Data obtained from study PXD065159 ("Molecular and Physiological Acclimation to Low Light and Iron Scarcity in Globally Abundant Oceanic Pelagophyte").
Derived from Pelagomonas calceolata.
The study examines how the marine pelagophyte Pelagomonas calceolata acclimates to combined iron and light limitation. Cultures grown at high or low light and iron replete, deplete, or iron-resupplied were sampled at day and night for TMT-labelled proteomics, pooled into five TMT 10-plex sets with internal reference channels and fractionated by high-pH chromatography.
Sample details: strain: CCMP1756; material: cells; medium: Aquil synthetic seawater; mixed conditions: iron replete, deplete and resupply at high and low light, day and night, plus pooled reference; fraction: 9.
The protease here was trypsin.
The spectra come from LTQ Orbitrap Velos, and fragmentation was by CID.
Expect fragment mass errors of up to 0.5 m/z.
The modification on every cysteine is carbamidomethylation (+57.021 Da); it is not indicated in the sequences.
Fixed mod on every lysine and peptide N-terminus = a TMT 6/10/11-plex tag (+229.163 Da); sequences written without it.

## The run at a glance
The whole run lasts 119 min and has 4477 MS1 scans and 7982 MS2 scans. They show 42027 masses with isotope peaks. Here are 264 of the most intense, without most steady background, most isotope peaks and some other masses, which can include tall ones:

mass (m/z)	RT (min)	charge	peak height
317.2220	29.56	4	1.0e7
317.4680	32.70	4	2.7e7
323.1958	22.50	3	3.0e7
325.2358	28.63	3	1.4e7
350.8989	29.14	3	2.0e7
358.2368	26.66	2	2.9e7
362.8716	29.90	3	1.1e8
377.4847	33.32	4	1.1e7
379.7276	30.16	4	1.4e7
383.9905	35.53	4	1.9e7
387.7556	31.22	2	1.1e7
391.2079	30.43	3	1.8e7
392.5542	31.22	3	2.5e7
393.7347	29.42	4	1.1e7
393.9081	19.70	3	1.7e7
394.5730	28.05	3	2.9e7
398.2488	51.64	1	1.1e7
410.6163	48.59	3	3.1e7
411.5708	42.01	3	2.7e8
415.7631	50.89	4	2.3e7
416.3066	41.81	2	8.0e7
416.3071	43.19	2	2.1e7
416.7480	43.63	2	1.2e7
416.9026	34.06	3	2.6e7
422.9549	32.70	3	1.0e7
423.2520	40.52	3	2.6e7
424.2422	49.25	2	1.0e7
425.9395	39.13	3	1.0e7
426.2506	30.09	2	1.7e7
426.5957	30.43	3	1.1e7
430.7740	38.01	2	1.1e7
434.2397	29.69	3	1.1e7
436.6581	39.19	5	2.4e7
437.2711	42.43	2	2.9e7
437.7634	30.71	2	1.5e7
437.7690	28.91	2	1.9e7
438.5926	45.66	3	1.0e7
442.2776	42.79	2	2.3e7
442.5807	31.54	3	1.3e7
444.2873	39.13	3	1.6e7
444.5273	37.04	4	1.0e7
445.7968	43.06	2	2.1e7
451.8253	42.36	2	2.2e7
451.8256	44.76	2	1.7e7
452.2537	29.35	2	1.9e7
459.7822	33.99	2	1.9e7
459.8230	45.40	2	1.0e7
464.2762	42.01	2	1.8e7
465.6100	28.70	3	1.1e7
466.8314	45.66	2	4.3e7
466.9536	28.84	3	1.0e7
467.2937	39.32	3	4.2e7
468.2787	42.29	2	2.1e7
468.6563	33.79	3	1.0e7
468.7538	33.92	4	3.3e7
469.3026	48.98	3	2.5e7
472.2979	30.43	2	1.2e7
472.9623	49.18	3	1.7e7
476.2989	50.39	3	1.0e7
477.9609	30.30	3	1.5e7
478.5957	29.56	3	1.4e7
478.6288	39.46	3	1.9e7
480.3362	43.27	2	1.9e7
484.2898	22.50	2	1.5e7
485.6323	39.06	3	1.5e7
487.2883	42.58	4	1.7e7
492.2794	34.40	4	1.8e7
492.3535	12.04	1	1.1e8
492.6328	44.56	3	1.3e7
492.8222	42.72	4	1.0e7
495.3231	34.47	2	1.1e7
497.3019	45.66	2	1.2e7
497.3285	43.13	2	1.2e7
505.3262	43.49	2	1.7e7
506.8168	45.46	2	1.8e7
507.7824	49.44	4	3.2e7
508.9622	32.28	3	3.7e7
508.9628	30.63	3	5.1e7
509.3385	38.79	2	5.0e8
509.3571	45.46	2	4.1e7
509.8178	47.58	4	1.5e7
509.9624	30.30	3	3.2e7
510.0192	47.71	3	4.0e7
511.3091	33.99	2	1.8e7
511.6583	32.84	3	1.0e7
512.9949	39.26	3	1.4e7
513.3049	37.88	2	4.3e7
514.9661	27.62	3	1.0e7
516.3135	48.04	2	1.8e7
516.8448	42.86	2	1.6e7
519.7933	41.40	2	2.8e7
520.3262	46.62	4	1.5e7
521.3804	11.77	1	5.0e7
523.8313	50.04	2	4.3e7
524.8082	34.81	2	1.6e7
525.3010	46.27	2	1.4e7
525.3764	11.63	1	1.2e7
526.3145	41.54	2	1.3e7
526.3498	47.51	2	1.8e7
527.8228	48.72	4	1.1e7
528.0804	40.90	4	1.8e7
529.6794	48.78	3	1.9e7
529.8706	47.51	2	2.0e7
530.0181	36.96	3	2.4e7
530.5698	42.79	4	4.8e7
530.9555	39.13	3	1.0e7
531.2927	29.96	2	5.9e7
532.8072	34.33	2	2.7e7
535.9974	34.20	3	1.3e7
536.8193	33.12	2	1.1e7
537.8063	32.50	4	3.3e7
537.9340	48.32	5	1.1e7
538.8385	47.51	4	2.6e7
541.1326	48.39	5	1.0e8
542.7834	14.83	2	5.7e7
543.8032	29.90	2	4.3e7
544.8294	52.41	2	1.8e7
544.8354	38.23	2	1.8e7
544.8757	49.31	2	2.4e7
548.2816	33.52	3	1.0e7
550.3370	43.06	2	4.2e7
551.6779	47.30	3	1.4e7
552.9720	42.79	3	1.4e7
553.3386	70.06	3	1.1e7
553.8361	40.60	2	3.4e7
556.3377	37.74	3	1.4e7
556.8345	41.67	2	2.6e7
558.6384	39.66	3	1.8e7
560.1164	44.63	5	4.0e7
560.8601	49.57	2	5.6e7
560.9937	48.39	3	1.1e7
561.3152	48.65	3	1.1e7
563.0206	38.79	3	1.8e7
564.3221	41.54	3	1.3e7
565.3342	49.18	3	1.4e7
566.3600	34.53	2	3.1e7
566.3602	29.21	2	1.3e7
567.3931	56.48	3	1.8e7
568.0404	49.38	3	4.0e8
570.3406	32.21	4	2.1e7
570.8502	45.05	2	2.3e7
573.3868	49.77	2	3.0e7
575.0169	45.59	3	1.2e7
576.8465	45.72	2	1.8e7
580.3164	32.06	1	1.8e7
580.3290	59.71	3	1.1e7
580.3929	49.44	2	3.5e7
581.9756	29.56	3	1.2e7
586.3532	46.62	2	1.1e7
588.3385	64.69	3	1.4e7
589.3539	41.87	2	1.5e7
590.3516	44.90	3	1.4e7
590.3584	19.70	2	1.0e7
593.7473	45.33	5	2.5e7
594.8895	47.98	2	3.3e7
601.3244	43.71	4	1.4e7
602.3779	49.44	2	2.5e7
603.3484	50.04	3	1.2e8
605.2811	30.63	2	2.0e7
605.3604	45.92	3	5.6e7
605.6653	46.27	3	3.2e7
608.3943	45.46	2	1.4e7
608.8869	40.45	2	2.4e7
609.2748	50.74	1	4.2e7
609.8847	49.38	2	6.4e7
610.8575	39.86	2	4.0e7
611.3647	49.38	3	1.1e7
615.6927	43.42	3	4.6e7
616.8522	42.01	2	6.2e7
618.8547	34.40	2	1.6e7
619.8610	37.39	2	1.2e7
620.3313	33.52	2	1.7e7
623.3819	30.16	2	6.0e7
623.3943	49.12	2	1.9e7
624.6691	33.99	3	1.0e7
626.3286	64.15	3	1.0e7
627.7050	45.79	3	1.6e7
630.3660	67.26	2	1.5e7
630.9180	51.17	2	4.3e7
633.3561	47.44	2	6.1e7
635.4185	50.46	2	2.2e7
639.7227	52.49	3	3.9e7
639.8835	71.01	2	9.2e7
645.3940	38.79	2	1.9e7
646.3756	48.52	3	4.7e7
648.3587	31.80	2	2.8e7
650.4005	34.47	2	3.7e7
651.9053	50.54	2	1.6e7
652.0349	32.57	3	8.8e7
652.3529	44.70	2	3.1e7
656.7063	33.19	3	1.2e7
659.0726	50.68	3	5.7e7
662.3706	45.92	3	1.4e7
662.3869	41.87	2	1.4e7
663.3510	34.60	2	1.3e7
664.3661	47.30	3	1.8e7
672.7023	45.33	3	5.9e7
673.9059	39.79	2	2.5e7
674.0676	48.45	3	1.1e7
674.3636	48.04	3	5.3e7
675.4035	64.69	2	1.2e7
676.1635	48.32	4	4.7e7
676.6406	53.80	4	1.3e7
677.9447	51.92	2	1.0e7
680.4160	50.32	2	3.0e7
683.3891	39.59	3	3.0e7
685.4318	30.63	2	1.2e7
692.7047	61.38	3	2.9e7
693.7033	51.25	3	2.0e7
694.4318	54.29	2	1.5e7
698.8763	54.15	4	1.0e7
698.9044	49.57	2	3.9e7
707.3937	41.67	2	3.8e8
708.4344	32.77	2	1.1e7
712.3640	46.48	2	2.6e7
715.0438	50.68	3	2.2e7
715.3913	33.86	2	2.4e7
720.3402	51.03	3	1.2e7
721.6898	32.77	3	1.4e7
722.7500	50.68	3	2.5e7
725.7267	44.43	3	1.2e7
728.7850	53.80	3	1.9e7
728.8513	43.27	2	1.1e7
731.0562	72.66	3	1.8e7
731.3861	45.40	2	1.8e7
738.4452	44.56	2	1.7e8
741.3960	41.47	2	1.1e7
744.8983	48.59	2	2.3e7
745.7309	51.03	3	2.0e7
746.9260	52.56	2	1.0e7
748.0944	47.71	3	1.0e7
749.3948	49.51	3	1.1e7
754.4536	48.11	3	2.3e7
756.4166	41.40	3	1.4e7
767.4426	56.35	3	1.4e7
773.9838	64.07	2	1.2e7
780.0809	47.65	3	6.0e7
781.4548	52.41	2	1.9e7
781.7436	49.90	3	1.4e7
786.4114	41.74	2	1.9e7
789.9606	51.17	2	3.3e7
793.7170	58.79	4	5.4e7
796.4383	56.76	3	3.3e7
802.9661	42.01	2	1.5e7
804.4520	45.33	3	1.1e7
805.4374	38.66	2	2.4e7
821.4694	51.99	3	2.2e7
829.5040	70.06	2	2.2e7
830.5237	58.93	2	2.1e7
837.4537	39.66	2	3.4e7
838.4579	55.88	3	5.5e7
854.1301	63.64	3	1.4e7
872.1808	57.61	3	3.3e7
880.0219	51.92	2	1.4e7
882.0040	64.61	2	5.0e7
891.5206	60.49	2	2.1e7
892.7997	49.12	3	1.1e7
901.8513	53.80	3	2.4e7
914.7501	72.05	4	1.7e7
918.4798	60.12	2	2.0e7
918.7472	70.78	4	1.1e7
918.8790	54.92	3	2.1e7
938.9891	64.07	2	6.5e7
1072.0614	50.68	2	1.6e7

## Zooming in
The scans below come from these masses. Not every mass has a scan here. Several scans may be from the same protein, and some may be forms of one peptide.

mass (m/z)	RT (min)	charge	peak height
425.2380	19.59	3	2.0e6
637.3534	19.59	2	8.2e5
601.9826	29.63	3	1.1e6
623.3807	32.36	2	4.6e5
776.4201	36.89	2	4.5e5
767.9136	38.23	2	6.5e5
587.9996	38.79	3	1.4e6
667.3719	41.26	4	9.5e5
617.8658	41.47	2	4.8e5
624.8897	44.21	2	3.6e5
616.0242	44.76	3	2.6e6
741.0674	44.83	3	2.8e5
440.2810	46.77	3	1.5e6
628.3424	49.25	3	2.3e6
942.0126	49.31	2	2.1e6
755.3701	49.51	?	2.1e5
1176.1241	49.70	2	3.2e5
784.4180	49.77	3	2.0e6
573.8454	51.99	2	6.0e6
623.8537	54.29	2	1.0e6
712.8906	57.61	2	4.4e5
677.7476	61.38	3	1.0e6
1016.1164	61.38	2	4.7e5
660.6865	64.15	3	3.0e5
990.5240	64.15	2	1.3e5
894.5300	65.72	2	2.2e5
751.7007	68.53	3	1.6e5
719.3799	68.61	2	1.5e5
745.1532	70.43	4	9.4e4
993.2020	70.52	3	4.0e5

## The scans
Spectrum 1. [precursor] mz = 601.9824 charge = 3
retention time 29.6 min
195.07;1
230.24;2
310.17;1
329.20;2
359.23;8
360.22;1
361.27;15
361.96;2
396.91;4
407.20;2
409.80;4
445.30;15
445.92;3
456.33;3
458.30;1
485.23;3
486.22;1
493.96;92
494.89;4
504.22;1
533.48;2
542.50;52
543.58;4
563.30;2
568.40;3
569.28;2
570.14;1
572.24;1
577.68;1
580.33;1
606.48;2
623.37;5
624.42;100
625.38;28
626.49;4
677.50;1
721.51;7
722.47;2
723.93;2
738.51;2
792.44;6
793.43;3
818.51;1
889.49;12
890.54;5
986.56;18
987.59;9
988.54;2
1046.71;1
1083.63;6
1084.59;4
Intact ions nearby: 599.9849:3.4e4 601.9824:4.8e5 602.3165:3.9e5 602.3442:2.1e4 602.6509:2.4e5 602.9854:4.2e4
Explained peaks:
* 329.20 = y3 +PGR
* 792.44 = y7
* 396.91 = y7^2
* 889.49 = y8 +P
* 445.30 = y8^2
* 986.56 = y9 +P
* 493.96 = y9^2
* 1083.63 = y10 +P
* 542.50 = y10^2
* 359.23 = b1 +E
* 456.33 = b2 +P
* 624.42 = b4 +PA
* 721.51 = b5 +P
* 361.27 = b5^2
* 409.80 = b6^2 +P
* 360.22 = b1 iso1
* 625.38 = b4 iso1
* 722.47 = b5 iso1
* 793.43 = y7 iso1
* 890.54 = y8 iso1
* 987.59 = y9 iso1
* 1084.59 = y10 iso1
Ranked matches: {"EPPAPPPPPDNHPGR": 0.99}
Source protein: Uncharacterized protein (PCAL00307_LOCUS6527, A0A7S3ZQY7)

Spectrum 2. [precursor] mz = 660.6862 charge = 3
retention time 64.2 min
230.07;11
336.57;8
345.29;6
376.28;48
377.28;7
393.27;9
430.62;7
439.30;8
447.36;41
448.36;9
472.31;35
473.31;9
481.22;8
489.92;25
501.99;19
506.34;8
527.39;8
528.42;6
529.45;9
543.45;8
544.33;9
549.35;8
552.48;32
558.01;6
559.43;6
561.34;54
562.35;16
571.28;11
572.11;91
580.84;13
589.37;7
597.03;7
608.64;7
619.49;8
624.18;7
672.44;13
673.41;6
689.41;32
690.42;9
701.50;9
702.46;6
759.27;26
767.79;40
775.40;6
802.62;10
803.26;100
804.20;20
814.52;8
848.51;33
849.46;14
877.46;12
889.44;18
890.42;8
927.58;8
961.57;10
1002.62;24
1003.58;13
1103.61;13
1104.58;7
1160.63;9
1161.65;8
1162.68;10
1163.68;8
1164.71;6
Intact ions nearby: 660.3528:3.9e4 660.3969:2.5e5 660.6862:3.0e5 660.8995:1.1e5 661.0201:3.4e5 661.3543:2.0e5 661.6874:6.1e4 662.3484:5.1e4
Explained peaks:
* 376.28 = y1 +K
* 447.36 = y2 +A
* 561.34 = y3 +N
* 689.41 = y4 +Q
* 345.29 = y4^2
* 877.46 = y6 +GM
* 439.30 = y6^2
* 489.92 = y7^2 +T
* 589.37 = b3 +MLD
* 775.40 = b4 +W
* 889.44 = b6 +GG
* 1002.62 = b7 +I
* 501.99 = b7^2
* 1103.61 = b8 +T
* 552.48 = b8^2
* 1160.63 = b9 +G
* 580.84 = b9^2
* 767.79 = b12^2 +MQN
* 803.26 = b13^2 +A
* 544.33 = y3-NH3
* 672.44 = y4-NH3
* 571.28 = b3-H2O
* 572.11 = b9-H2O^2
* 701.50 = b11-H2O^2
* 377.28 = y1 iso1
* 448.36 = y2 iso1
* 562.35 = y3 iso1
* 673.41 = y4-NH3 iso1
* 690.42 = y4 iso1
* 890.42 = b6 iso1
* 1003.58 = b7 iso1
* 1104.58 = b8 iso1
* 1161.65 = b9 iso1
Ranked matches: {"MLDWGGITGMQNAK": 0.99}
Source protein: Methyltransferase type 11 domain-containing protein (PECAL_3P21520, A0A8J2SJU6)

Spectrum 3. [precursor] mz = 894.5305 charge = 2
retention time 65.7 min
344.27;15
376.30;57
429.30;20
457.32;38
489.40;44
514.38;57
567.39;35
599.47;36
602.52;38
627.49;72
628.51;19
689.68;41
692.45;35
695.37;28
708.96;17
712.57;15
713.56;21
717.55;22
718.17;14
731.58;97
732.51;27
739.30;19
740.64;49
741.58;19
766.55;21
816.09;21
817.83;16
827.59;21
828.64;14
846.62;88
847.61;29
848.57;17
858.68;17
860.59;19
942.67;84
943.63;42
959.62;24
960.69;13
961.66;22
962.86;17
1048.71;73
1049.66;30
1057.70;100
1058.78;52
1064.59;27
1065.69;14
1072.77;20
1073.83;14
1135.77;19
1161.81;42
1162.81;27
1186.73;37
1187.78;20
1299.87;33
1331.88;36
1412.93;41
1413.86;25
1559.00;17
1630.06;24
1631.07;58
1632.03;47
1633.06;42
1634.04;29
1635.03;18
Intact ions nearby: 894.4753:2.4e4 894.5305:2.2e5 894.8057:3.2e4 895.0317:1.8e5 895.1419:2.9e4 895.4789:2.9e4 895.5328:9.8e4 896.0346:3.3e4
Explained peaks:
* 376.30 = y1 +K
* 489.40 = y2 +L
* 602.52 = y3 +L
* 731.58 = y4 +E
* 846.62 = y5 +D
* 961.66 = y6 +D
* 1048.71 = y7 +S
* 1161.81 = y8 +L
* 1331.88 = y10 +GL
* 344.27 = b2 +GG
* 457.32 = b3 +L
* 514.38 = b4 +G
* 627.49 = b5 +L
* 740.64 = b6 +L
* 827.59 = b7 +S
* 942.67 = b8 +D
* 1057.70 = b9 +D
* 1186.73 = b10 +E
* 1299.87 = b11 +L
* 1412.93 = b12 +L
* 713.56 = y4-H2O
* 429.30 = a3
* 599.47 = a5
* 712.57 = a6
* 628.51 = b5 iso1
* 732.51 = y4 iso1
* 741.58 = b6 iso1
* 847.61 = y5 iso1
* 943.63 = b8 iso1
* 1049.66 = y7 iso1
* 1058.78 = b9 iso1
* 1162.81 = y8 iso1
* 1187.78 = b10 iso1
* 1413.86 = b12 iso1
Ranked matches: {"GGLGLLSDDELLK": 0.99}
Source protein: Intraflagellar transport protein 56 (PECAL_2P11930, A0A8J2SAD0)

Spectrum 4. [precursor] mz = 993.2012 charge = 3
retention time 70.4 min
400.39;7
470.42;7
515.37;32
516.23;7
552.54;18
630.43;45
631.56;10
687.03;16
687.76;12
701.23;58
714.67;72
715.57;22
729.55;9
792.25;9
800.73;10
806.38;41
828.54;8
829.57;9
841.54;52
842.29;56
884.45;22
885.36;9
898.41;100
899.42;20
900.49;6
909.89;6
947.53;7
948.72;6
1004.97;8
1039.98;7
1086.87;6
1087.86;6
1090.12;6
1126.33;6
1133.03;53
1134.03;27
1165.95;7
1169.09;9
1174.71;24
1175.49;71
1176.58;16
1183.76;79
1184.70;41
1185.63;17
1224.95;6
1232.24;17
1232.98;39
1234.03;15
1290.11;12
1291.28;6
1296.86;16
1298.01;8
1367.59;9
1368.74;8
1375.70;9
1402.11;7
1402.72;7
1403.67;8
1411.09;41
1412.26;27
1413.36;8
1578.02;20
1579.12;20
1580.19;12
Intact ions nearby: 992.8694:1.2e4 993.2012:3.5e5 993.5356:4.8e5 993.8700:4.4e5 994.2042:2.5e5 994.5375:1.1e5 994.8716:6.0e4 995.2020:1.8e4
Explained peaks:
* 714.67 = y8
* 829.57 = y9 +D
* 1183.76 = y13
* 1296.86 = y14 +L
* 1578.02 = y17 +PLA
* 1232.24 = y25^2
* 1290.11 = y26^2 +D
* 400.39 = b2 +GL
* 515.37 = b3 +D
* 630.43 = b4 +D
* 729.55 = b5 +V
* 947.53 = b7 +AF
* 552.54 = b8^2 +R
* 701.23 = b11^2 +APE
* 806.38 = b13^2 +PL
* 841.54 = b14^2 +A
* 898.41 = b15^2 +L
* 1039.98 = b18^2 +PDA
* 1133.03 = b20^2 +AD
* 1224.95 = b22^2 +AL
* 1165.95 = y24-H2O^2
* 1174.71 = b9 or y24^2
* 516.23 = b3 iso1
* 631.56 = b4 iso1
* 715.57 = y8 iso1
* 1184.70 = y13 iso1
* 1298.01 = y14 iso1
* 1579.12 = y17 iso1
Ranked matches: {"GLDDVAFRAPEPLALPDAADALAAAAAR": 0.99}
Source protein: Myosin motor domain-containing protein (PECAL_3P27310, A0A8J2SKQ9)

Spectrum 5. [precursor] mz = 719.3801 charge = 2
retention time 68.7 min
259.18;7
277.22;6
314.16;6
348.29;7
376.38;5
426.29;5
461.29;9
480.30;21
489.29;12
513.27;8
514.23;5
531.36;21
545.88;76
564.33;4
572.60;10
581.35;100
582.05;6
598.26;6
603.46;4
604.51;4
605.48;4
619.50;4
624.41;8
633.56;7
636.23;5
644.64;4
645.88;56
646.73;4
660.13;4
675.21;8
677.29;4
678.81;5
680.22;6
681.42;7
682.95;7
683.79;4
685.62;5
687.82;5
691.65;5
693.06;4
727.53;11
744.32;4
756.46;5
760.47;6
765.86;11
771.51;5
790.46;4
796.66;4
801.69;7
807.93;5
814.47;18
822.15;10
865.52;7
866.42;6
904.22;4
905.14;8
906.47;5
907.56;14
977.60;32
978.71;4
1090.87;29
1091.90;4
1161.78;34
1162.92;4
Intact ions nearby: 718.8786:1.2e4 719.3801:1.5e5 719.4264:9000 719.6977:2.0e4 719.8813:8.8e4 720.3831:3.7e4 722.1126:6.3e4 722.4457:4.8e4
Explained peaks:
* 277.22 = y2 +EE
* 348.29 = y3 +A
* 461.29 = y4 +L
* 624.41 = y5 +Y
* 907.56 = y8 +PVS
* 531.36 = b3 +GML
* 727.53 = b5 +PV
* 814.47 = b6 +S
* 977.60 = b7 +Y
* 1090.87 = b8 +L
* 1161.78 = b9 +A
* 513.27 = b3-H2O
* 978.71 = b7 iso1
* 1091.90 = b8 iso1
* 1162.92 = b9 iso1
Ranked matches: {"GMLPVSYLAEE": 0.99}
Source protein: Uncharacterized protein (PECAL_2P02700, A0A8J2WYW2)

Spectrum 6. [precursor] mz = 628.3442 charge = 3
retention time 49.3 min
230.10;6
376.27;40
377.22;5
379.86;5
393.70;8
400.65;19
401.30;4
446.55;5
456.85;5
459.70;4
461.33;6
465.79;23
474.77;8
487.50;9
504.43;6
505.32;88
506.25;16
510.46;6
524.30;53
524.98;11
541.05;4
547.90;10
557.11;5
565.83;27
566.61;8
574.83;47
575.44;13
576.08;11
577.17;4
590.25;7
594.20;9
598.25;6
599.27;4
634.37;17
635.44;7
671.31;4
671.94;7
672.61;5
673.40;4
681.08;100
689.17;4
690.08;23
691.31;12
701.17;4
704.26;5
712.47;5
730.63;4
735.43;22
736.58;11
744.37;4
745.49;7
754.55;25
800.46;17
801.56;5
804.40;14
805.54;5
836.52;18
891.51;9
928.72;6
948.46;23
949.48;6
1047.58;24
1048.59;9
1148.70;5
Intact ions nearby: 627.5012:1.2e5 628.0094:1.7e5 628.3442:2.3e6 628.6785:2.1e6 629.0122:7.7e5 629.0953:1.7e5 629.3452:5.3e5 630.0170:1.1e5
Explained peaks:
* 376.27 = y1 +K
* 505.32 = y2 +E
* 634.37 = y3 +E
* 735.43 = y4 +T
* 836.52 = y5 +T
* 590.25 = b3 +SCL
* 804.40 = b5 +TL
* 891.51 = b6 +S
* 948.46 = b7 +G
* 474.77 = b7^2
* 1047.58 = b8 +V
* 524.30 = b8^2
* 1148.70 = b9 +T
* 574.83 = b9^2
* 690.08 = b11^2 +TE
* 754.55 = b12^2 +E
* 465.79 = b7-H2O^2
* 565.83 = b9-H2O^2
* 681.08 = b11-H2O^2
* 745.49 = b12-H2O^2
* 377.22 = y1 iso1
* 506.25 = y2 iso1
* 635.44 = y3 iso1
* 736.58 = y4 iso1
* 805.54 = b5 iso1
* 949.48 = b7 iso1
* 1048.59 = b8 iso1
Ranked matches: {"SCLTLSGVTTEEK": 0.99}
Source protein: Phosphoglycolate phosphatase (PCAL00307_LOCUS7324, A0A7S4E5V2)

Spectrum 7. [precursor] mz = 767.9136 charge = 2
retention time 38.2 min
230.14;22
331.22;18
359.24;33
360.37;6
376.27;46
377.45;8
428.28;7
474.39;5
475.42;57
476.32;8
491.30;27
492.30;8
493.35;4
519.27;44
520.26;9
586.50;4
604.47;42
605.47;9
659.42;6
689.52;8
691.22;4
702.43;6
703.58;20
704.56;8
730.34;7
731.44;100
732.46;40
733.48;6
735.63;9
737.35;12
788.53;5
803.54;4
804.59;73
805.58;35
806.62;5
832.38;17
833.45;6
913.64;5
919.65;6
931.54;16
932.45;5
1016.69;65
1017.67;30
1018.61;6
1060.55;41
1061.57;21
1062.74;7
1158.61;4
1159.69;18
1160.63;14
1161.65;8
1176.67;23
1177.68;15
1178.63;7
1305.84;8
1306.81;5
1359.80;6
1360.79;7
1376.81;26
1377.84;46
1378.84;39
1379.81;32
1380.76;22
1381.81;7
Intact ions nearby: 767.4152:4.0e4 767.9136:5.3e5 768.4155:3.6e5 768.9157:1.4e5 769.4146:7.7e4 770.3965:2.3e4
Explained peaks:
* 376.27 = y1 +K
* 475.42 = y2 +V
* 604.47 = y3 +E
* 703.58 = y4 +V
* 804.59 = y5 +T
* 919.65 = y6 +D
* 1016.69 = y7 +P
* 1176.67 = y8 +C
* 359.24 = b1 +E
* 519.27 = b2 +C
* 731.44 = b4 +PD
* 832.38 = b5 +T
* 931.54 = b6 +V
* 1060.55 = b7 +E
* 586.50 = y3-H2O
* 1158.61 = y8-H2O
* 913.64 = b6-H2O
* 331.22 = a1
* 491.30 = a2
* 1159.69 = b8 or y8-NH3
* 360.37 = b1 iso1
* 377.45 = y1 iso1
* 476.32 = y2 iso1
* 520.26 = b2 iso1
* 605.47 = y3 iso1
* 704.56 = y4 iso1
* 732.46 = b4 iso1
* 805.58 = y5 iso1
* 833.45 = b5 iso1
* 932.45 = b6 iso1
* 1017.67 = y7 iso1
* 1061.57 = b7 iso1
* 1177.68 = y8 iso1
Ranked matches: {"ECPDTVEVK": 0.99}
Source protein: Uncharacterized protein (PCAL00307_LOCUS6527, A0A7S3ZQY7)

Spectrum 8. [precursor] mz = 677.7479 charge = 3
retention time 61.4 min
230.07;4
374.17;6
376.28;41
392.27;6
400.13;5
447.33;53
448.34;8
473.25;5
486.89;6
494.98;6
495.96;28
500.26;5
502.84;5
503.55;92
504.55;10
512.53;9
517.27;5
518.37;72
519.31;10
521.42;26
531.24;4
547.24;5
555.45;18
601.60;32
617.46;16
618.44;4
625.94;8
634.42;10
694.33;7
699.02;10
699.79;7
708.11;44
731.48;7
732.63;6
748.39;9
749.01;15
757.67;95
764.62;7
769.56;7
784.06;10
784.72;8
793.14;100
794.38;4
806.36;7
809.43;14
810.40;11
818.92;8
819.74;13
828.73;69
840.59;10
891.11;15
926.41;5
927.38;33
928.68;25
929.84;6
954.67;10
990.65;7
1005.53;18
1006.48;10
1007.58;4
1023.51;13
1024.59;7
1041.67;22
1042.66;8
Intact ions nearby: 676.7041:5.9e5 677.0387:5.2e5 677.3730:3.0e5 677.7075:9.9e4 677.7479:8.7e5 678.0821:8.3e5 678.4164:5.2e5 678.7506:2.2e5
Explained peaks:
* 376.28 = y1 +K
* 447.33 = y2 +A
* 518.37 = y3 +A
* 617.46 = y4 +V
* 764.62 = y5 +F
* 990.65 = y7 +PE
* 495.96 = y7^2
* 555.45 = b3 +IVI
* 769.56 = b5 +IT
* 840.59 = b6 +A
* 954.67 = b7 +N
* 1041.67 = b8 +S
* 521.42 = b8^2
* 634.42 = b10^2 +PE
* 708.11 = b11^2 +F
* 757.67 = b12^2 +V
* 793.14 = b13^2 +A
* 828.73 = b14^2 +A
* 512.53 = b8-H2O^2
* 699.02 = b11-H2O^2
* 748.39 = b12-H2O^2
* 784.06 = b13-H2O^2
* 819.74 = b14-H2O^2
* 448.34 = y2 iso1
* 519.31 = y3 iso1
* 618.44 = y4 iso1
* 1042.66 = b8 iso1
Ranked matches: {"IVIITANSPEFVAAK": 0.99}
Source protein: Malate dehydrogenase (PECAL_2P29950, A0A8J2SMG9)

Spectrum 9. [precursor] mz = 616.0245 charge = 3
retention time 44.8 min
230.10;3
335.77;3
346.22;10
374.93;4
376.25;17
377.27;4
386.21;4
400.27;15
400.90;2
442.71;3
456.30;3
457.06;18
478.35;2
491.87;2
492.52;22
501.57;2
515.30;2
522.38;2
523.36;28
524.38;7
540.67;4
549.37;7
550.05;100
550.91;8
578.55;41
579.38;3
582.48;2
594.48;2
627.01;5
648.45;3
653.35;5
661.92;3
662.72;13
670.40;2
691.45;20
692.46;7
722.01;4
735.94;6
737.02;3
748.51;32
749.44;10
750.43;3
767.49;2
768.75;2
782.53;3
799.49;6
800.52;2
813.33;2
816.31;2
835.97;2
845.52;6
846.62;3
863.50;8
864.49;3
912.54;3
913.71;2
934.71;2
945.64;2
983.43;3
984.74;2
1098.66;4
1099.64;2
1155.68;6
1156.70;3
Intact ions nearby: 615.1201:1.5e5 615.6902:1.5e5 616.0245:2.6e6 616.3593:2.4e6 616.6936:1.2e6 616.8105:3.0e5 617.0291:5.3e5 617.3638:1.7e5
Explained peaks:
* 376.25 = y1 +K
* 523.36 = y2 +F
* 594.48 = y3 +A
* 691.45 = y4 +P
* 346.22 = y4^2
* 748.51 = y5 +G
* 863.50 = y6 +D
* 386.21 = b1 +R
* 670.40 = b5
* 335.77 = b5^2
* 799.49 = b6 +E
* 400.27 = b6^2
* 912.54 = b7 +L
* 457.06 = b7^2
* 492.52 = b8^2 +A
* 1098.66 = b9 +D
* 550.05 = b9^2
* 1155.68 = b10 +G
* 578.55 = b10^2
* 627.01 = b11^2 +P
* 662.72 = b12^2 +A
* 735.94 = b13^2 +F
* 845.52 = y6-H2O
* 782.53 = b6-NH3
* 377.27 = y1 iso1
* 692.46 = y4 iso1
* 749.44 = y5 iso1
* 800.52 = b6 iso1
* 846.62 = y6-H2O iso1
* 864.49 = y6 iso1
* 913.71 = b7 iso1
* 1099.64 = b9 iso1
* 1156.70 = b10 iso1
Ranked matches: {"RAAAAELADGPAFK": 0.99}
Source protein: Uncharacterized protein (PCAL00307_LOCUS6527, A0A7S3ZQY7)

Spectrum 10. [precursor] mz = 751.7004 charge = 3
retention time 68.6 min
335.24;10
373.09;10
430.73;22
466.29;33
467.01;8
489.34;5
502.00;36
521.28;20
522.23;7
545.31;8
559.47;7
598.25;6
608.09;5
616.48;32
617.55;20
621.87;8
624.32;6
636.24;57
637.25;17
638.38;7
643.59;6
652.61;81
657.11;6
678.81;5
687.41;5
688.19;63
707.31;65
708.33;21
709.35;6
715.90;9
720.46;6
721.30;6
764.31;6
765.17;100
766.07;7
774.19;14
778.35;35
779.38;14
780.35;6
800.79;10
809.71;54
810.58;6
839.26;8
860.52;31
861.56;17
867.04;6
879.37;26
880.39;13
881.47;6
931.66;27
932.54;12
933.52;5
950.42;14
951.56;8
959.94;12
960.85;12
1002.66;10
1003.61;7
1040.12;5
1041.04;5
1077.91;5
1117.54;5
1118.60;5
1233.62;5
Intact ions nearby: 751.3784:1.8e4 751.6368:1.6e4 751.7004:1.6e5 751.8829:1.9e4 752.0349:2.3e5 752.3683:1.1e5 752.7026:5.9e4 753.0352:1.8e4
Explained peaks:
* 335.24 = y2 +CR
* 521.28 = y3 +W
* 636.24 = y4 +D
* 707.31 = y5 +A
* 778.35 = y6 +A
* 879.37 = y7 +T
* 950.42 = y8 +A
* 545.31 = b3 +TTL
* 616.48 = b4 +A
* 860.52 = b6 +ML
* 430.73 = b6^2
* 931.66 = b7 +A
* 466.29 = b7^2
* 1002.66 = b8 +A
* 502.00 = b8^2
* 1117.54 = b9 +D
* 559.47 = b9^2
* 652.61 = b11^2 +DA
* 688.19 = b12^2 +A
* 774.19 = b14^2 +TA
* 809.71 = b15^2 +A
* 867.04 = b16^2 +D
* 959.94 = b17^2 +W
* 1040.12 = b18^2 +C
* 765.17 = b14-H2O^2
* 522.23 = y3 iso1
* 637.25 = y4 iso1
* 708.33 = y5 iso1
* 779.38 = y6 iso1
* 861.56 = b6 iso1
* 880.39 = y7 iso1
* 932.54 = b7 iso1
* 951.56 = y8 iso1
* 1003.61 = b8 iso1
Ranked matches: {"TTLAMLAADDAATAADWCR": 0.99}
Source protein: Uncharacterized protein (PECAL_2P02700, A0A8J2WYW2)

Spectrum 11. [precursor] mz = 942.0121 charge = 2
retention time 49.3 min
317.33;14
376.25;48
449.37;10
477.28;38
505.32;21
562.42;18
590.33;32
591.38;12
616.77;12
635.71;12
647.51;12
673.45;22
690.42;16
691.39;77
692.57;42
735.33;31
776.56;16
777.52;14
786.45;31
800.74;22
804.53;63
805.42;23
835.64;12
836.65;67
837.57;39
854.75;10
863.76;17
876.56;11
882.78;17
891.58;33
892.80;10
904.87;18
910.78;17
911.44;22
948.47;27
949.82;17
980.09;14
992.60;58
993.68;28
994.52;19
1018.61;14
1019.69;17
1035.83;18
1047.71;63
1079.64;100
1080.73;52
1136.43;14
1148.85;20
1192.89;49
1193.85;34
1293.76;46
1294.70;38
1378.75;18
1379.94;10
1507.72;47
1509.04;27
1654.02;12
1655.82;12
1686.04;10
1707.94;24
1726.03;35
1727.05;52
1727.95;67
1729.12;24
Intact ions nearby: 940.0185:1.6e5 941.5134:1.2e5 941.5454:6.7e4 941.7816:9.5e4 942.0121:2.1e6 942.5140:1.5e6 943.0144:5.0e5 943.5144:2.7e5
The same neutral mass as scan 6, in a different charge state and at about the same time. The peaks in common include that scan's b5, b6, b7, b8, y1, y2, y4 and y5.
Explained peaks:
* 376.25 = y1 +K
* 505.32 = y2 +E
* 735.33 = y4 +TE
* 836.65 = y5 +T
* 992.60 = y7 +GV
* 1079.64 = y8 +S
* 1192.89 = y9 +L
* 1293.76 = y10 +T
* 647.51 = y10^2
* 317.33 = b1 +S
* 477.28 = b2 +C
* 590.33 = b3 +L
* 691.39 = b4 +T
* 804.53 = b5 +L
* 891.58 = b6 +S
* 948.47 = b7 +G
* 1047.71 = b8 +V
* 1378.75 = b11 +TTE
* 1507.72 = b12 +E
* 673.45 = b4-H2O
* 786.45 = b5-H2O
* 449.37 = a2
* 562.42 = a3
* 776.56 = a5
* 591.38 = b3 iso1
* 692.57 = b4 iso1
* 805.42 = b5 iso1
* 837.57 = y5 iso1
* 993.68 = y7 iso1
* 1080.73 = y8 iso1
* 1193.85 = y9 iso1
* 1294.70 = y10 iso1
* 1379.94 = b11 iso1
Ranked matches: {"SCLTLSGVTTEEK": 0.99}
Source protein: Phosphoglycolate phosphatase (PCAL00307_LOCUS7324, A0A7S4E5V2)

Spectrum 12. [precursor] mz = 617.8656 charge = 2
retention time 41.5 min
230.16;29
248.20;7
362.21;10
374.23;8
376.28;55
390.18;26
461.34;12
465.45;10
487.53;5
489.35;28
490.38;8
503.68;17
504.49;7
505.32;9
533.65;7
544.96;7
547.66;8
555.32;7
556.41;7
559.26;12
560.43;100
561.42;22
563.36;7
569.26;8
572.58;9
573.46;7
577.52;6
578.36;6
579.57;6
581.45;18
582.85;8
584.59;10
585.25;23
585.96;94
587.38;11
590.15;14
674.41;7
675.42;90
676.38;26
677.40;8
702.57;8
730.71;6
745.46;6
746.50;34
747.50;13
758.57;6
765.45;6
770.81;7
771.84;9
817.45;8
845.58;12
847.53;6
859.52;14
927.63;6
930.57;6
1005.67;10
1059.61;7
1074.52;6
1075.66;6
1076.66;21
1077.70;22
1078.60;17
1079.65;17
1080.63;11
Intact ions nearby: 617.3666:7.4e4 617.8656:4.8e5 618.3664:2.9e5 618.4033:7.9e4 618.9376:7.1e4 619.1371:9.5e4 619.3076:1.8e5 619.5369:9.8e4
Explained peaks:
* 376.28 = y1 +K
* 560.43 = y3 +AI
* 675.42 = y4 +D
* 746.50 = y5 +A
* 845.58 = y6 +V
* 390.18 = b1 +C
* 859.52 = b6
* 362.21 = a1
* 461.34 = a2
* 489.35 = b2 or y2
* 561.42 = y3 iso1
* 676.38 = y4 iso1
* 747.50 = y5 iso1
Ranked matches: {"CVADAIK": 0.65, "AVCDAIK": 0.35}
The evidence is split between these peptides.
Source protein: SAP domain-containing protein (PECAL_1P24400, A0A8J2SCG8), if the peptide is right

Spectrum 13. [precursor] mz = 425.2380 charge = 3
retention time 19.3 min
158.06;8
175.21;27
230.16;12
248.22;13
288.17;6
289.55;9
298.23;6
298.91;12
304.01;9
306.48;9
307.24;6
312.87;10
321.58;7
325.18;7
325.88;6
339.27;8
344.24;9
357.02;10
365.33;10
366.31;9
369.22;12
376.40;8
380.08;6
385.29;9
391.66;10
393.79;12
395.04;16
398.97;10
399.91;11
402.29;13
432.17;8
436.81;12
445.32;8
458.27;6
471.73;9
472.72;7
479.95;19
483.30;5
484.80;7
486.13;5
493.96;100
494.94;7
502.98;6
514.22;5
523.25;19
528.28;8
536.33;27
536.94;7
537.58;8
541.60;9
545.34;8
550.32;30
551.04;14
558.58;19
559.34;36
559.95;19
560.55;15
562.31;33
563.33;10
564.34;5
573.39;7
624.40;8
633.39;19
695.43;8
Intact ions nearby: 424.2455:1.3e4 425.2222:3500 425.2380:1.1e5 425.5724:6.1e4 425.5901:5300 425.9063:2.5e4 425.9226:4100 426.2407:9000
Explained peaks:
* 175.21 = y1 +R
* 288.17 = y2 +L
* 402.29 = y3 +N
* 562.31 = y4 +C
* 633.39 = y5 +A
* 483.30 = b2 +RP
* 357.02 = b5^2 +GTA
* 436.81 = b6^2 +C
* 493.96 = b7^2 +N
* 550.32 = b8^2 +L
* 385.29 = y3-NH3
* 563.33 = y4 iso1
Ranked matches: {"RPGTACNLR": 0.99}
Source protein: Uncharacterized protein (PCAL00307_LOCUS6527, A0A7S3ZQY7)

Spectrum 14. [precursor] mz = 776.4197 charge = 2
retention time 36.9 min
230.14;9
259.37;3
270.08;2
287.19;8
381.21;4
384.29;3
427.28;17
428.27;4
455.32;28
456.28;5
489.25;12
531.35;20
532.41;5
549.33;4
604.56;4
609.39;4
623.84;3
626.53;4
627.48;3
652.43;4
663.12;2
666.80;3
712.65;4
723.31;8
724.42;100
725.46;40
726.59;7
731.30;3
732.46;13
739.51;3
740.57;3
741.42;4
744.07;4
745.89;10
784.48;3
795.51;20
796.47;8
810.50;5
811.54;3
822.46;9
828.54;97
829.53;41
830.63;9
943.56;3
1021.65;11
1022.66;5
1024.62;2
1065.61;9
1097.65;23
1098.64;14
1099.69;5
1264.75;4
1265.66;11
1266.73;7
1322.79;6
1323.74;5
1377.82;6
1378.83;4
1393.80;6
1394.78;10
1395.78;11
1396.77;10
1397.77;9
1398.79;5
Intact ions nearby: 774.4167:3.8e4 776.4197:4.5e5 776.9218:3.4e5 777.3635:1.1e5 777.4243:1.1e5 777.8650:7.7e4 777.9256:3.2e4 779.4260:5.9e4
Explained peaks:
* 531.35 = y5
* 828.54 = y8 +APE
* 943.56 = y9 +D
* 1097.65 = y11 +PG
* 549.33 = y11^2
* 1265.66 = y13 +PA
* 287.19 = b1 +G
* 384.29 = b2 +P
* 455.32 = b3 +A
* 609.39 = b5 +PG
* 724.42 = b6 +D
* 795.51 = b7 +A
* 1021.65 = b9 +PE
* 1264.75 = b12 +ATA
* 1377.82 = b13 +I
* 739.51 = y7-H2O
* 810.50 = y8-H2O
* 259.37 = a1
* 427.28 = a3
* 456.28 = b3 iso1
* 532.41 = y5 iso1
* 725.46 = b6 iso1
* 796.47 = b7 iso1
* 829.53 = y8 iso1
* 1022.66 = b9 iso1
* 1098.64 = y11 iso1
* 1266.73 = y13 iso1
* 1378.83 = b13 iso1
Ranked matches: {"GPAPGDAPEATAIR": 0.99}
Source protein: UTP-monosaccharide-1-phosphate uridylyltransferase (PCAL00307_LOCUS7141, A0A7S3ZRW1)

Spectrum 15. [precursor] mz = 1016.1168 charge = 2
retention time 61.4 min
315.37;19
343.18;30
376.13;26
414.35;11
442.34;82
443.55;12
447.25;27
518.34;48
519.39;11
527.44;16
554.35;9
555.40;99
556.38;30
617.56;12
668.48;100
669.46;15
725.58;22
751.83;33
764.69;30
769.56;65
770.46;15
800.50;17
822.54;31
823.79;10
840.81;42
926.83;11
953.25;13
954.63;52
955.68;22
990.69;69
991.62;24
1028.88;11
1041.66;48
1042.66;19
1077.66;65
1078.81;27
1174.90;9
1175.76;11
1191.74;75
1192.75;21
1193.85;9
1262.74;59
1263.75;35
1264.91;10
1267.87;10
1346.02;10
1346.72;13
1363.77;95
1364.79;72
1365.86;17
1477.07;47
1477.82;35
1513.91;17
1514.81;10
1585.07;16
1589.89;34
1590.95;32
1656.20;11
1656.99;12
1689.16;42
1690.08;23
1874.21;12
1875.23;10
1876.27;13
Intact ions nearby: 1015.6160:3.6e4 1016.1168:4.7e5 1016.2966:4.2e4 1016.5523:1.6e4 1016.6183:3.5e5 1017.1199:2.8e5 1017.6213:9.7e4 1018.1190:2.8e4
The same neutral mass as scan 8, at another charge and at about the same time. Shared peaks include that scan's b5, b7, b8, y2, y3, y4, y5 and y7.
Explained peaks:
* 447.25 = y2 +AK
* 518.34 = y3 +A
* 617.56 = y4 +V
* 764.69 = y5 +F
* 990.69 = y7 +PE
* 1077.66 = y8 +S
* 1191.74 = y9 +N
* 1262.74 = y10 +A
* 1363.77 = y11 +T
* 1589.89 = y13 +II
* 1689.16 = y14 +V
* 343.18 = b1 +I
* 442.34 = b2 +V
* 555.40 = b3 +I
* 668.48 = b4 +I
* 769.56 = b5 +T
* 954.63 = b7 +AN
* 1041.66 = b8 +S
* 1267.87 = b10 +PE
* 1513.91 = b12 +FV
* 1585.07 = b13 +A
* 1346.72 = y11-NH3
* 822.54 = b6-H2O
* 315.37 = a1
* 414.35 = a2
* 527.44 = a3
* 519.39 = y3 iso1
* 556.38 = b3 iso1
* 669.46 = b4 iso1
* 770.46 = b5 iso1
* 955.68 = b7 iso1
* 991.62 = y7 iso1
* 1042.66 = b8 iso1
* 1078.81 = y8 iso1
* 1192.75 = y9 iso1
* 1263.75 = y10 iso1
* 1364.79 = y11 iso1
* 1514.81 = b12 iso1
* 1590.95 = y13 iso1
* 1690.08 = y14 iso1
Ranked matches: {"IVIITANSPEFVAAK": 0.99}
Source protein: Malate dehydrogenase (PECAL_2P29950, A0A8J2SMG9)

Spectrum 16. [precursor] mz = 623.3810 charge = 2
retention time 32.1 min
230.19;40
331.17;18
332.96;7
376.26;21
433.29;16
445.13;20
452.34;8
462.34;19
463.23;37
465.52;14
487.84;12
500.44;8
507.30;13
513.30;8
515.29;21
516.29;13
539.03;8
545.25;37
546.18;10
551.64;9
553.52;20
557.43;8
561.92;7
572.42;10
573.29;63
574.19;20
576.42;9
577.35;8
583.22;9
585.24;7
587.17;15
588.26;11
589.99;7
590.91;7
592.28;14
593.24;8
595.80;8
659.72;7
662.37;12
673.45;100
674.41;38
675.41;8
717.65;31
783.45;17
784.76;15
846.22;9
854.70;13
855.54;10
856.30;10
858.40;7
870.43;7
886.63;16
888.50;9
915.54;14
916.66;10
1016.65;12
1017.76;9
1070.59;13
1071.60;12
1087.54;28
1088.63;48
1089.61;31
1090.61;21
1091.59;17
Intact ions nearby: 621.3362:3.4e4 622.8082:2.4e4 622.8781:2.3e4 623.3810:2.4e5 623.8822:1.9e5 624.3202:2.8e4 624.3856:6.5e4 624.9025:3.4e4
Explained peaks:
* 376.26 = y1 +K
* 463.23 = y2 +S
* 576.42 = y3 +I
* 673.45 = y4 +P
* 915.54 = y6 +NQ
* 331.17 = b1 +T
* 445.13 = b2 +N
* 573.29 = b3 +Q
* 783.45 = b5 +PI
* 870.43 = b6 +S
* 545.25 = a3
* 574.19 = b3 iso1
* 674.41 = y4 iso1
* 916.66 = y6 iso1
Ranked matches: {"TNQPISK": 0.99}
Source protein: Sugar phosphate transporter domain-containing protein (PCAL00307_LOCUS12160, A0A7S3ZX85)

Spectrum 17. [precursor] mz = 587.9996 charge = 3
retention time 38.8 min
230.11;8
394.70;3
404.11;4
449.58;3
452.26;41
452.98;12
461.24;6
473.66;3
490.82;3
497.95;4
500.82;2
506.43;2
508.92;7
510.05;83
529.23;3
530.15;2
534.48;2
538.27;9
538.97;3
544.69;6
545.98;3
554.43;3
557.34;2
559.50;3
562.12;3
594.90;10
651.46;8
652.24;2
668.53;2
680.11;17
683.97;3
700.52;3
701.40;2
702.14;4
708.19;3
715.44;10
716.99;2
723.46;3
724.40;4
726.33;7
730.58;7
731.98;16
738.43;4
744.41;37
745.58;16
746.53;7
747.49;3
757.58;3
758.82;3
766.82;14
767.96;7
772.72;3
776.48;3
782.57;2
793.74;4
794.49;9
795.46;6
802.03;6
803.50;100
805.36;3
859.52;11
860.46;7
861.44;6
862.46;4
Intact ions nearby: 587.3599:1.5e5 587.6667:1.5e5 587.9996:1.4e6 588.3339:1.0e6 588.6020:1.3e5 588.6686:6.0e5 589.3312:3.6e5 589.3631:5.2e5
Explained peaks:
* 461.24 = y5
* 744.41 = y8 +GLL
* 859.52 = y9 +D
* 452.26 = b5^2
* 510.05 = b6^2 +D
* 538.27 = b7^2 +G
* 594.90 = b8^2 +L
* 651.46 = b9^2 +L
* 680.11 = b10^2 +G
* 715.44 = b11^2 +A
* 794.49 = b13^2 +TG
* 745.58 = y8 iso1
* 860.46 = y9 iso1
Ranked matches: {"SGKGDDGLLGATGR": 0.99}
Source protein: fructose-bisphosphatase (PECAL_4P25680, A0A8J2SVM1)

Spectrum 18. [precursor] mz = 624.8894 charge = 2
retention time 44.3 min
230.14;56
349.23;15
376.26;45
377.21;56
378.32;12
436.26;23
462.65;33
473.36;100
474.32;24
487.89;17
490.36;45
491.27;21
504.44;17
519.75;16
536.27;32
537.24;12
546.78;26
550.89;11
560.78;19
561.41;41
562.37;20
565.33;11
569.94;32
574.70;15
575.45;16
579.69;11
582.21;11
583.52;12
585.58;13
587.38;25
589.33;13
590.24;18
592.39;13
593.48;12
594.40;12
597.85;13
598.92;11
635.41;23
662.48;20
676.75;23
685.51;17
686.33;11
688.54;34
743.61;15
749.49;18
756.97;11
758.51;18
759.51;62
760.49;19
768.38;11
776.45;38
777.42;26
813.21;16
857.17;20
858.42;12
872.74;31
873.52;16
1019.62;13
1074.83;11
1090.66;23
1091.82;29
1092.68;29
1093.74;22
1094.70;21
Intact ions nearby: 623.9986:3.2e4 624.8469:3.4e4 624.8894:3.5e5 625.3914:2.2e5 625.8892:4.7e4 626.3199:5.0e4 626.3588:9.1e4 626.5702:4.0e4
Explained peaks:
* 376.26 = y1 +K
* 473.36 = y2 +P
* 587.38 = y3 +N
* 688.54 = y4 +T
* 759.51 = y5 +A
* 872.74 = y6 +I
* 377.21 = b1 +F
* 490.36 = b2 +I
* 561.41 = b3 +A
* 662.48 = b4 +T
* 776.45 = b5 +N
* 758.51 = b5-H2O
* 349.23 = a1
* 378.32 = b1 iso1
* 474.32 = y2 iso1
* 562.37 = b3 iso1
* 760.49 = y5 iso1
Ranked matches: {"FIATNPK": 0.99}
Source protein: Uncharacterized protein (PCAL00307_LOCUS6527, A0A7S3ZQY7)

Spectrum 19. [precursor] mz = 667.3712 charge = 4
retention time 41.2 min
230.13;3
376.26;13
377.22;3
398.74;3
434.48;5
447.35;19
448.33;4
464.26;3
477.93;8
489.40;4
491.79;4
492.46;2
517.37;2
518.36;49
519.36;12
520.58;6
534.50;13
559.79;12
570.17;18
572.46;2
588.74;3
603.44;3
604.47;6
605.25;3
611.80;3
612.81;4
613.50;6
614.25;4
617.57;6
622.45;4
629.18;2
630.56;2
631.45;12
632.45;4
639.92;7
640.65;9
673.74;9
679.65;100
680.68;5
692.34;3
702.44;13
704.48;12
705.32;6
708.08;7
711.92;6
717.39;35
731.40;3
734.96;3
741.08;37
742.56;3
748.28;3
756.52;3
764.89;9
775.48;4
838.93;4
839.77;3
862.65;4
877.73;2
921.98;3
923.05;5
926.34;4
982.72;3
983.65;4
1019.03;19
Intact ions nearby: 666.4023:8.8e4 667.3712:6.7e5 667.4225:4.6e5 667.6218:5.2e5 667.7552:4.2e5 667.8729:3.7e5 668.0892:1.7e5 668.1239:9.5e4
Explained peaks:
* 376.26 = y1 +K
* 447.35 = y2 +A
* 518.36 = y3 +A
* 631.45 = y4 +I
* 702.44 = y5 +A
* 764.89 = y13^2
* 572.46 = b4
* 398.74 = b6^2 +SH
* 491.79 = b8^2 +AD
* 570.17 = b10^2 +GV
* 704.48 = b12^2 +RL
* 838.93 = b15^2 +PGD
* 559.79 = b15^3
* 679.65 = b19^3
* 717.39 = b20^3 +I
* 741.08 = b21^3 +A
* 377.22 = y1 iso1
* 448.33 = y2 iso1
* 519.36 = y3 iso1
* 632.45 = y4 iso1
Ranked matches: {"TVAASHADGVRLPGDSSNAIAAK": 0.99}
Source protein: Malate dehydrogenase (PECAL_2P29950, A0A8J2SMG9)

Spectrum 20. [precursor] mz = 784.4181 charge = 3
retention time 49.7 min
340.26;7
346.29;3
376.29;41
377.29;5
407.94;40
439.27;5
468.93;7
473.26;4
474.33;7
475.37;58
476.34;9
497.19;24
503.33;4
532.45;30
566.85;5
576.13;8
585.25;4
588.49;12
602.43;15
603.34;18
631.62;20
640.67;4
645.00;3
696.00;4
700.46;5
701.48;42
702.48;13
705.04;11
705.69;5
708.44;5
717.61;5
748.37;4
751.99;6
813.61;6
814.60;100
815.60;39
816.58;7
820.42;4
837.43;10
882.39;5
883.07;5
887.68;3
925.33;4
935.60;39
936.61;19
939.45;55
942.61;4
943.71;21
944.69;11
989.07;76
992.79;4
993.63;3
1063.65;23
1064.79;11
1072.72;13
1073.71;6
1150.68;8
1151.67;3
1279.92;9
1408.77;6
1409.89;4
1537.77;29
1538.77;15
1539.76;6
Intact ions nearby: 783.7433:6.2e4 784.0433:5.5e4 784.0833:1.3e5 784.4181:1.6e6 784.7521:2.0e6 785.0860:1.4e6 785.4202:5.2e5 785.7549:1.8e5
Explained peaks:
* 376.29 = y1 +K
* 588.49 = y3 +IV
* 717.61 = y4 +E
* 814.60 = y5 +P
* 407.94 = y5^2
* 943.71 = y6 +E
* 1072.72 = y7 +E
* 645.00 = y9^2 +SE
* 925.33 = y15^2
* 503.33 = b3 +GSE
* 602.43 = b4 +V
* 701.48 = b5 +V
* 935.60 = b7 +AY
* 1063.65 = b9 +GA
* 532.45 = b9^2
* 1150.68 = b10 +S
* 1408.77 = b12 +EE
* 705.04 = b12^2
* 1537.77 = b13 +E
* 939.45 = b16^2 +PEI
* 566.85 = b10-H2O^2
* 631.62 = b11-H2O^2
* 696.00 = b12-H2O^2
* 346.29 = a2
* 475.37 = y2 or a3
* 377.29 = y1 iso1
* 702.48 = b5 iso1
* 815.60 = y5 iso1
* 936.61 = b7 iso1
* 944.69 = y6 iso1
* 1064.79 = b9 iso1
* 1073.71 = y7 iso1
* 1151.67 = b10 iso1
* 1409.89 = b12 iso1
* 1538.77 = b13 iso1
Ranked matches: {"GSEVVAYGASEEEPEIVK": 0.99}
Source protein: fructose-bisphosphatase (PECAL_4P25680, A0A8J2SVM1)

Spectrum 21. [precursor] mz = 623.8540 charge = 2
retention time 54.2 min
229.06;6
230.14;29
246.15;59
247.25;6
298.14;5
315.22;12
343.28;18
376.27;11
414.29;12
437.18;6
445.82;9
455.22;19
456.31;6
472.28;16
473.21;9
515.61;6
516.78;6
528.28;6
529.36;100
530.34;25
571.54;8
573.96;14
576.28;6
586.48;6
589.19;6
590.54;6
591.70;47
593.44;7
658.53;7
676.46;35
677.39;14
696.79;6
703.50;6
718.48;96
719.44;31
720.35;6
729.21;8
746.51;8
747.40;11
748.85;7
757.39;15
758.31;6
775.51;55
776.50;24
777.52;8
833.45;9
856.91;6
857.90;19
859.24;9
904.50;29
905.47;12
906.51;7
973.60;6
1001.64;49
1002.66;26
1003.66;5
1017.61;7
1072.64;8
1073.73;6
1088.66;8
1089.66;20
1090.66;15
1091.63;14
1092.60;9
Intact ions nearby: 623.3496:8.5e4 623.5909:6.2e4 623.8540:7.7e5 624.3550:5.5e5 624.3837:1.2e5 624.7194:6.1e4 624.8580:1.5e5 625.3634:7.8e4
Explained peaks:
* 246.15 = y2 +AR
* 472.28 = y4 +PE
* 718.48 = y6 +FV
* 833.45 = y7 +D
* 904.50 = y8 +A
* 343.28 = b1 +L
* 414.29 = b2 +A
* 529.36 = b3 +D
* 676.46 = b4 +F
* 775.51 = b5 +V
* 1001.64 = b7 +PE
* 1072.64 = b8 +A
* 455.22 = y4-NH3
* 658.53 = b4-H2O
* 315.22 = a1
* 973.60 = a7
* 456.31 = y4-NH3 iso1
* 530.34 = b3 iso1
* 677.39 = b4 iso1
* 719.44 = y6 iso1
* 776.50 = b5 iso1
* 905.47 = y8 iso1
* 1002.66 = b7 iso1
* 1073.73 = b8 iso1
Ranked matches: {"LADFVPEAR": 0.99}
Source protein: Intraflagellar transport protein 56 (PECAL_2P11930, A0A8J2SAD0)

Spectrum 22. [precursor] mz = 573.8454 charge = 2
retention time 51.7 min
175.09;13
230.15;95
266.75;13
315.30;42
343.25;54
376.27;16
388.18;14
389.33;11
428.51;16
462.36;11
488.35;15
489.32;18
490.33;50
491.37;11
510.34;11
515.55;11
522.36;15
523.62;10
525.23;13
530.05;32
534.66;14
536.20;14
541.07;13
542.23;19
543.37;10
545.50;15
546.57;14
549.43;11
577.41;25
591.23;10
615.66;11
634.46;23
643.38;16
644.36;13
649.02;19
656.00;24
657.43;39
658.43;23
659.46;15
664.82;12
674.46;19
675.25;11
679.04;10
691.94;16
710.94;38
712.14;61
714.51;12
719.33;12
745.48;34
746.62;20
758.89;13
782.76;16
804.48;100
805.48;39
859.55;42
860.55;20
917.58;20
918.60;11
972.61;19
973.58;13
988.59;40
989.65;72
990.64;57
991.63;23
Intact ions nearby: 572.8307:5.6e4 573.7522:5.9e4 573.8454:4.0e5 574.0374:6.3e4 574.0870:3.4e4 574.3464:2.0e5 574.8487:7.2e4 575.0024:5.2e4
Explained peaks:
* 175.09 = y1 +R
* 657.43 = y6
* 804.48 = y7 +F
* 343.25 = b1 +I
* 490.33 = b2 +F
* 577.41 = b3 +S
* 674.46 = b4 +P
* 745.48 = b5 +A
* 859.55 = b6 +N
* 972.61 = b7 +L
* 315.30 = a1
* 462.36 = a2
* 549.43 = a3
* 491.37 = b2 iso1
* 746.62 = b5 iso1
* 805.48 = y7 iso1
* 860.55 = b6 iso1
* 973.58 = b7 iso1
Ranked matches: {"IFSPANLR": 0.99}
Source protein: fructose-bisphosphatase (PECAL_4P25680, A0A8J2SVM1)

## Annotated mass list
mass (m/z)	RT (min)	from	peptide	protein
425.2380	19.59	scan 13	RPGTACNLR	Uncharacterized protein (A0A7S3ZQY7)
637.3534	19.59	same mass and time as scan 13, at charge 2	RPGTACNLR	Uncharacterized protein (A0A7S3ZQY7)
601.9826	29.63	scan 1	EPPAPPPPPDNHPGR	Uncharacterized protein (A0A7S3ZQY7)
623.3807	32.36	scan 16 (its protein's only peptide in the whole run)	TNQPISK	Sugar phosphate transporter domain-containing protein (A0A7S3ZX85) (rests on one peptide)
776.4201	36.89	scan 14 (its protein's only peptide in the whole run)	GPAPGDAPEATAIR	UTP-monosaccharide-1-phosphate uridylyltransferase (A0A7S3ZRW1) (rests on one peptide)
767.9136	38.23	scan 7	ECPDTVEVK	Uncharacterized protein (A0A7S3ZQY7)
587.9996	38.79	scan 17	SGKGDDGLLGATGR	fructose-bisphosphatase (A0A8J2SVM1)
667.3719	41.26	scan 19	TVAASHADGVRLPGDSSNAIAAK	Malate dehydrogenase (A0A8J2SMG9)
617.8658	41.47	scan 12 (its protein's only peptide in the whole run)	CVADAIK (uncertain)	SAP domain-containing protein (A0A8J2SCG8), if the peptide is right (rests on one peptide)
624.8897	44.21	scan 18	FIATNPK	Uncharacterized protein (A0A7S3ZQY7)
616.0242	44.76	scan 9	RAAAAELADGPAFK	Uncharacterized protein (A0A7S3ZQY7)
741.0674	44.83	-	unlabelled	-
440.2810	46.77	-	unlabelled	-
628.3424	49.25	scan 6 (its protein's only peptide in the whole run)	SCLTLSGVTTEEK	Phosphoglycolate phosphatase (A0A7S4E5V2) (rests on one peptide)
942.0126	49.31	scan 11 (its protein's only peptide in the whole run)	SCLTLSGVTTEEK	Phosphoglycolate phosphatase (A0A7S4E5V2) (rests on one peptide)
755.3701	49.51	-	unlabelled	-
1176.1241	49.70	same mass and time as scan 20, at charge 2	GSEVVAYGASEEEPEIVK	fructose-bisphosphatase (A0A8J2SVM1)
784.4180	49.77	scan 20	GSEVVAYGASEEEPEIVK	fructose-bisphosphatase (A0A8J2SVM1)
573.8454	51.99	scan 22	IFSPANLR	fructose-bisphosphatase (A0A8J2SVM1)
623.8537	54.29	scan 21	LADFVPEAR	Intraflagellar transport protein 56 (A0A8J2SAD0)
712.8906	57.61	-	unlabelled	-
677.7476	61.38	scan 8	IVIITANSPEFVAAK	Malate dehydrogenase (A0A8J2SMG9)
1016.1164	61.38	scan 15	IVIITANSPEFVAAK	Malate dehydrogenase (A0A8J2SMG9)
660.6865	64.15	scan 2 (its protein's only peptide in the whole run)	MLDWGGITGMQNAK	Methyltransferase type 11 domain-containing protein (A0A8J2SJU6) (rests on one peptide)
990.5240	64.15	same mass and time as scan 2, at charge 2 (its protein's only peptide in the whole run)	MLDWGGITGMQNAK	Methyltransferase type 11 domain-containing protein (A0A8J2SJU6) (rests on one peptide)
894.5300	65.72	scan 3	GGLGLLSDDELLK	Intraflagellar transport protein 56 (A0A8J2SAD0)
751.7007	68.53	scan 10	TTLAMLAADDAATAADWCR	Uncharacterized protein (A0A8J2WYW2)
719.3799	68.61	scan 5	GMLPVSYLAEE	Uncharacterized protein (A0A8J2WYW2)
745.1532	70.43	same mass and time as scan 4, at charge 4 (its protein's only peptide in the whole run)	GLDDVAFRAPEPLALPDAADALAAAAAR	Myosin motor domain-containing protein (A0A8J2SKQ9) (rests on one peptide)
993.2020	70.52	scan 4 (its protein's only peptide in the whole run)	GLDDVAFRAPEPLALPDAADALAAAAAR	Myosin motor domain-containing protein (A0A8J2SKQ9) (rests on one peptide)

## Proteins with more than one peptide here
- Scans 1, 7, 9, 13 and 18: 5 peptides of Uncharacterized protein (PCAL00307_LOCUS6527, A0A7S3ZQY7). These scans cover residues 129-143, 149-173 and 263-276 of its 436 residues.
- Scans 3 and 21: 2 peptides of Intraflagellar transport protein 56 (PECAL_2P11930, A0A8J2SAD0). These scans cover residues 171-183 and 359-367 of its 634 residues.
- Scans 5 and 10: 2 peptides of Uncharacterized protein (PECAL_2P02700, A0A8J2WYW2). These scans cover residues 268-286 and 738-748 of its 748 residues.
- Scans 8, 15 and 19: 2 peptides of Malate dehydrogenase (PECAL_2P29950, A0A8J2SMG9). These scans cover residues 171-185 and 326-348 of its 372 residues.
- Scans 17, 20 and 22: 3 peptides of fructose-bisphosphatase (PECAL_4P25680, A0A8J2SVM1). These scans cover residues 123-140, 177-190 and 251-258 of its 382 residues.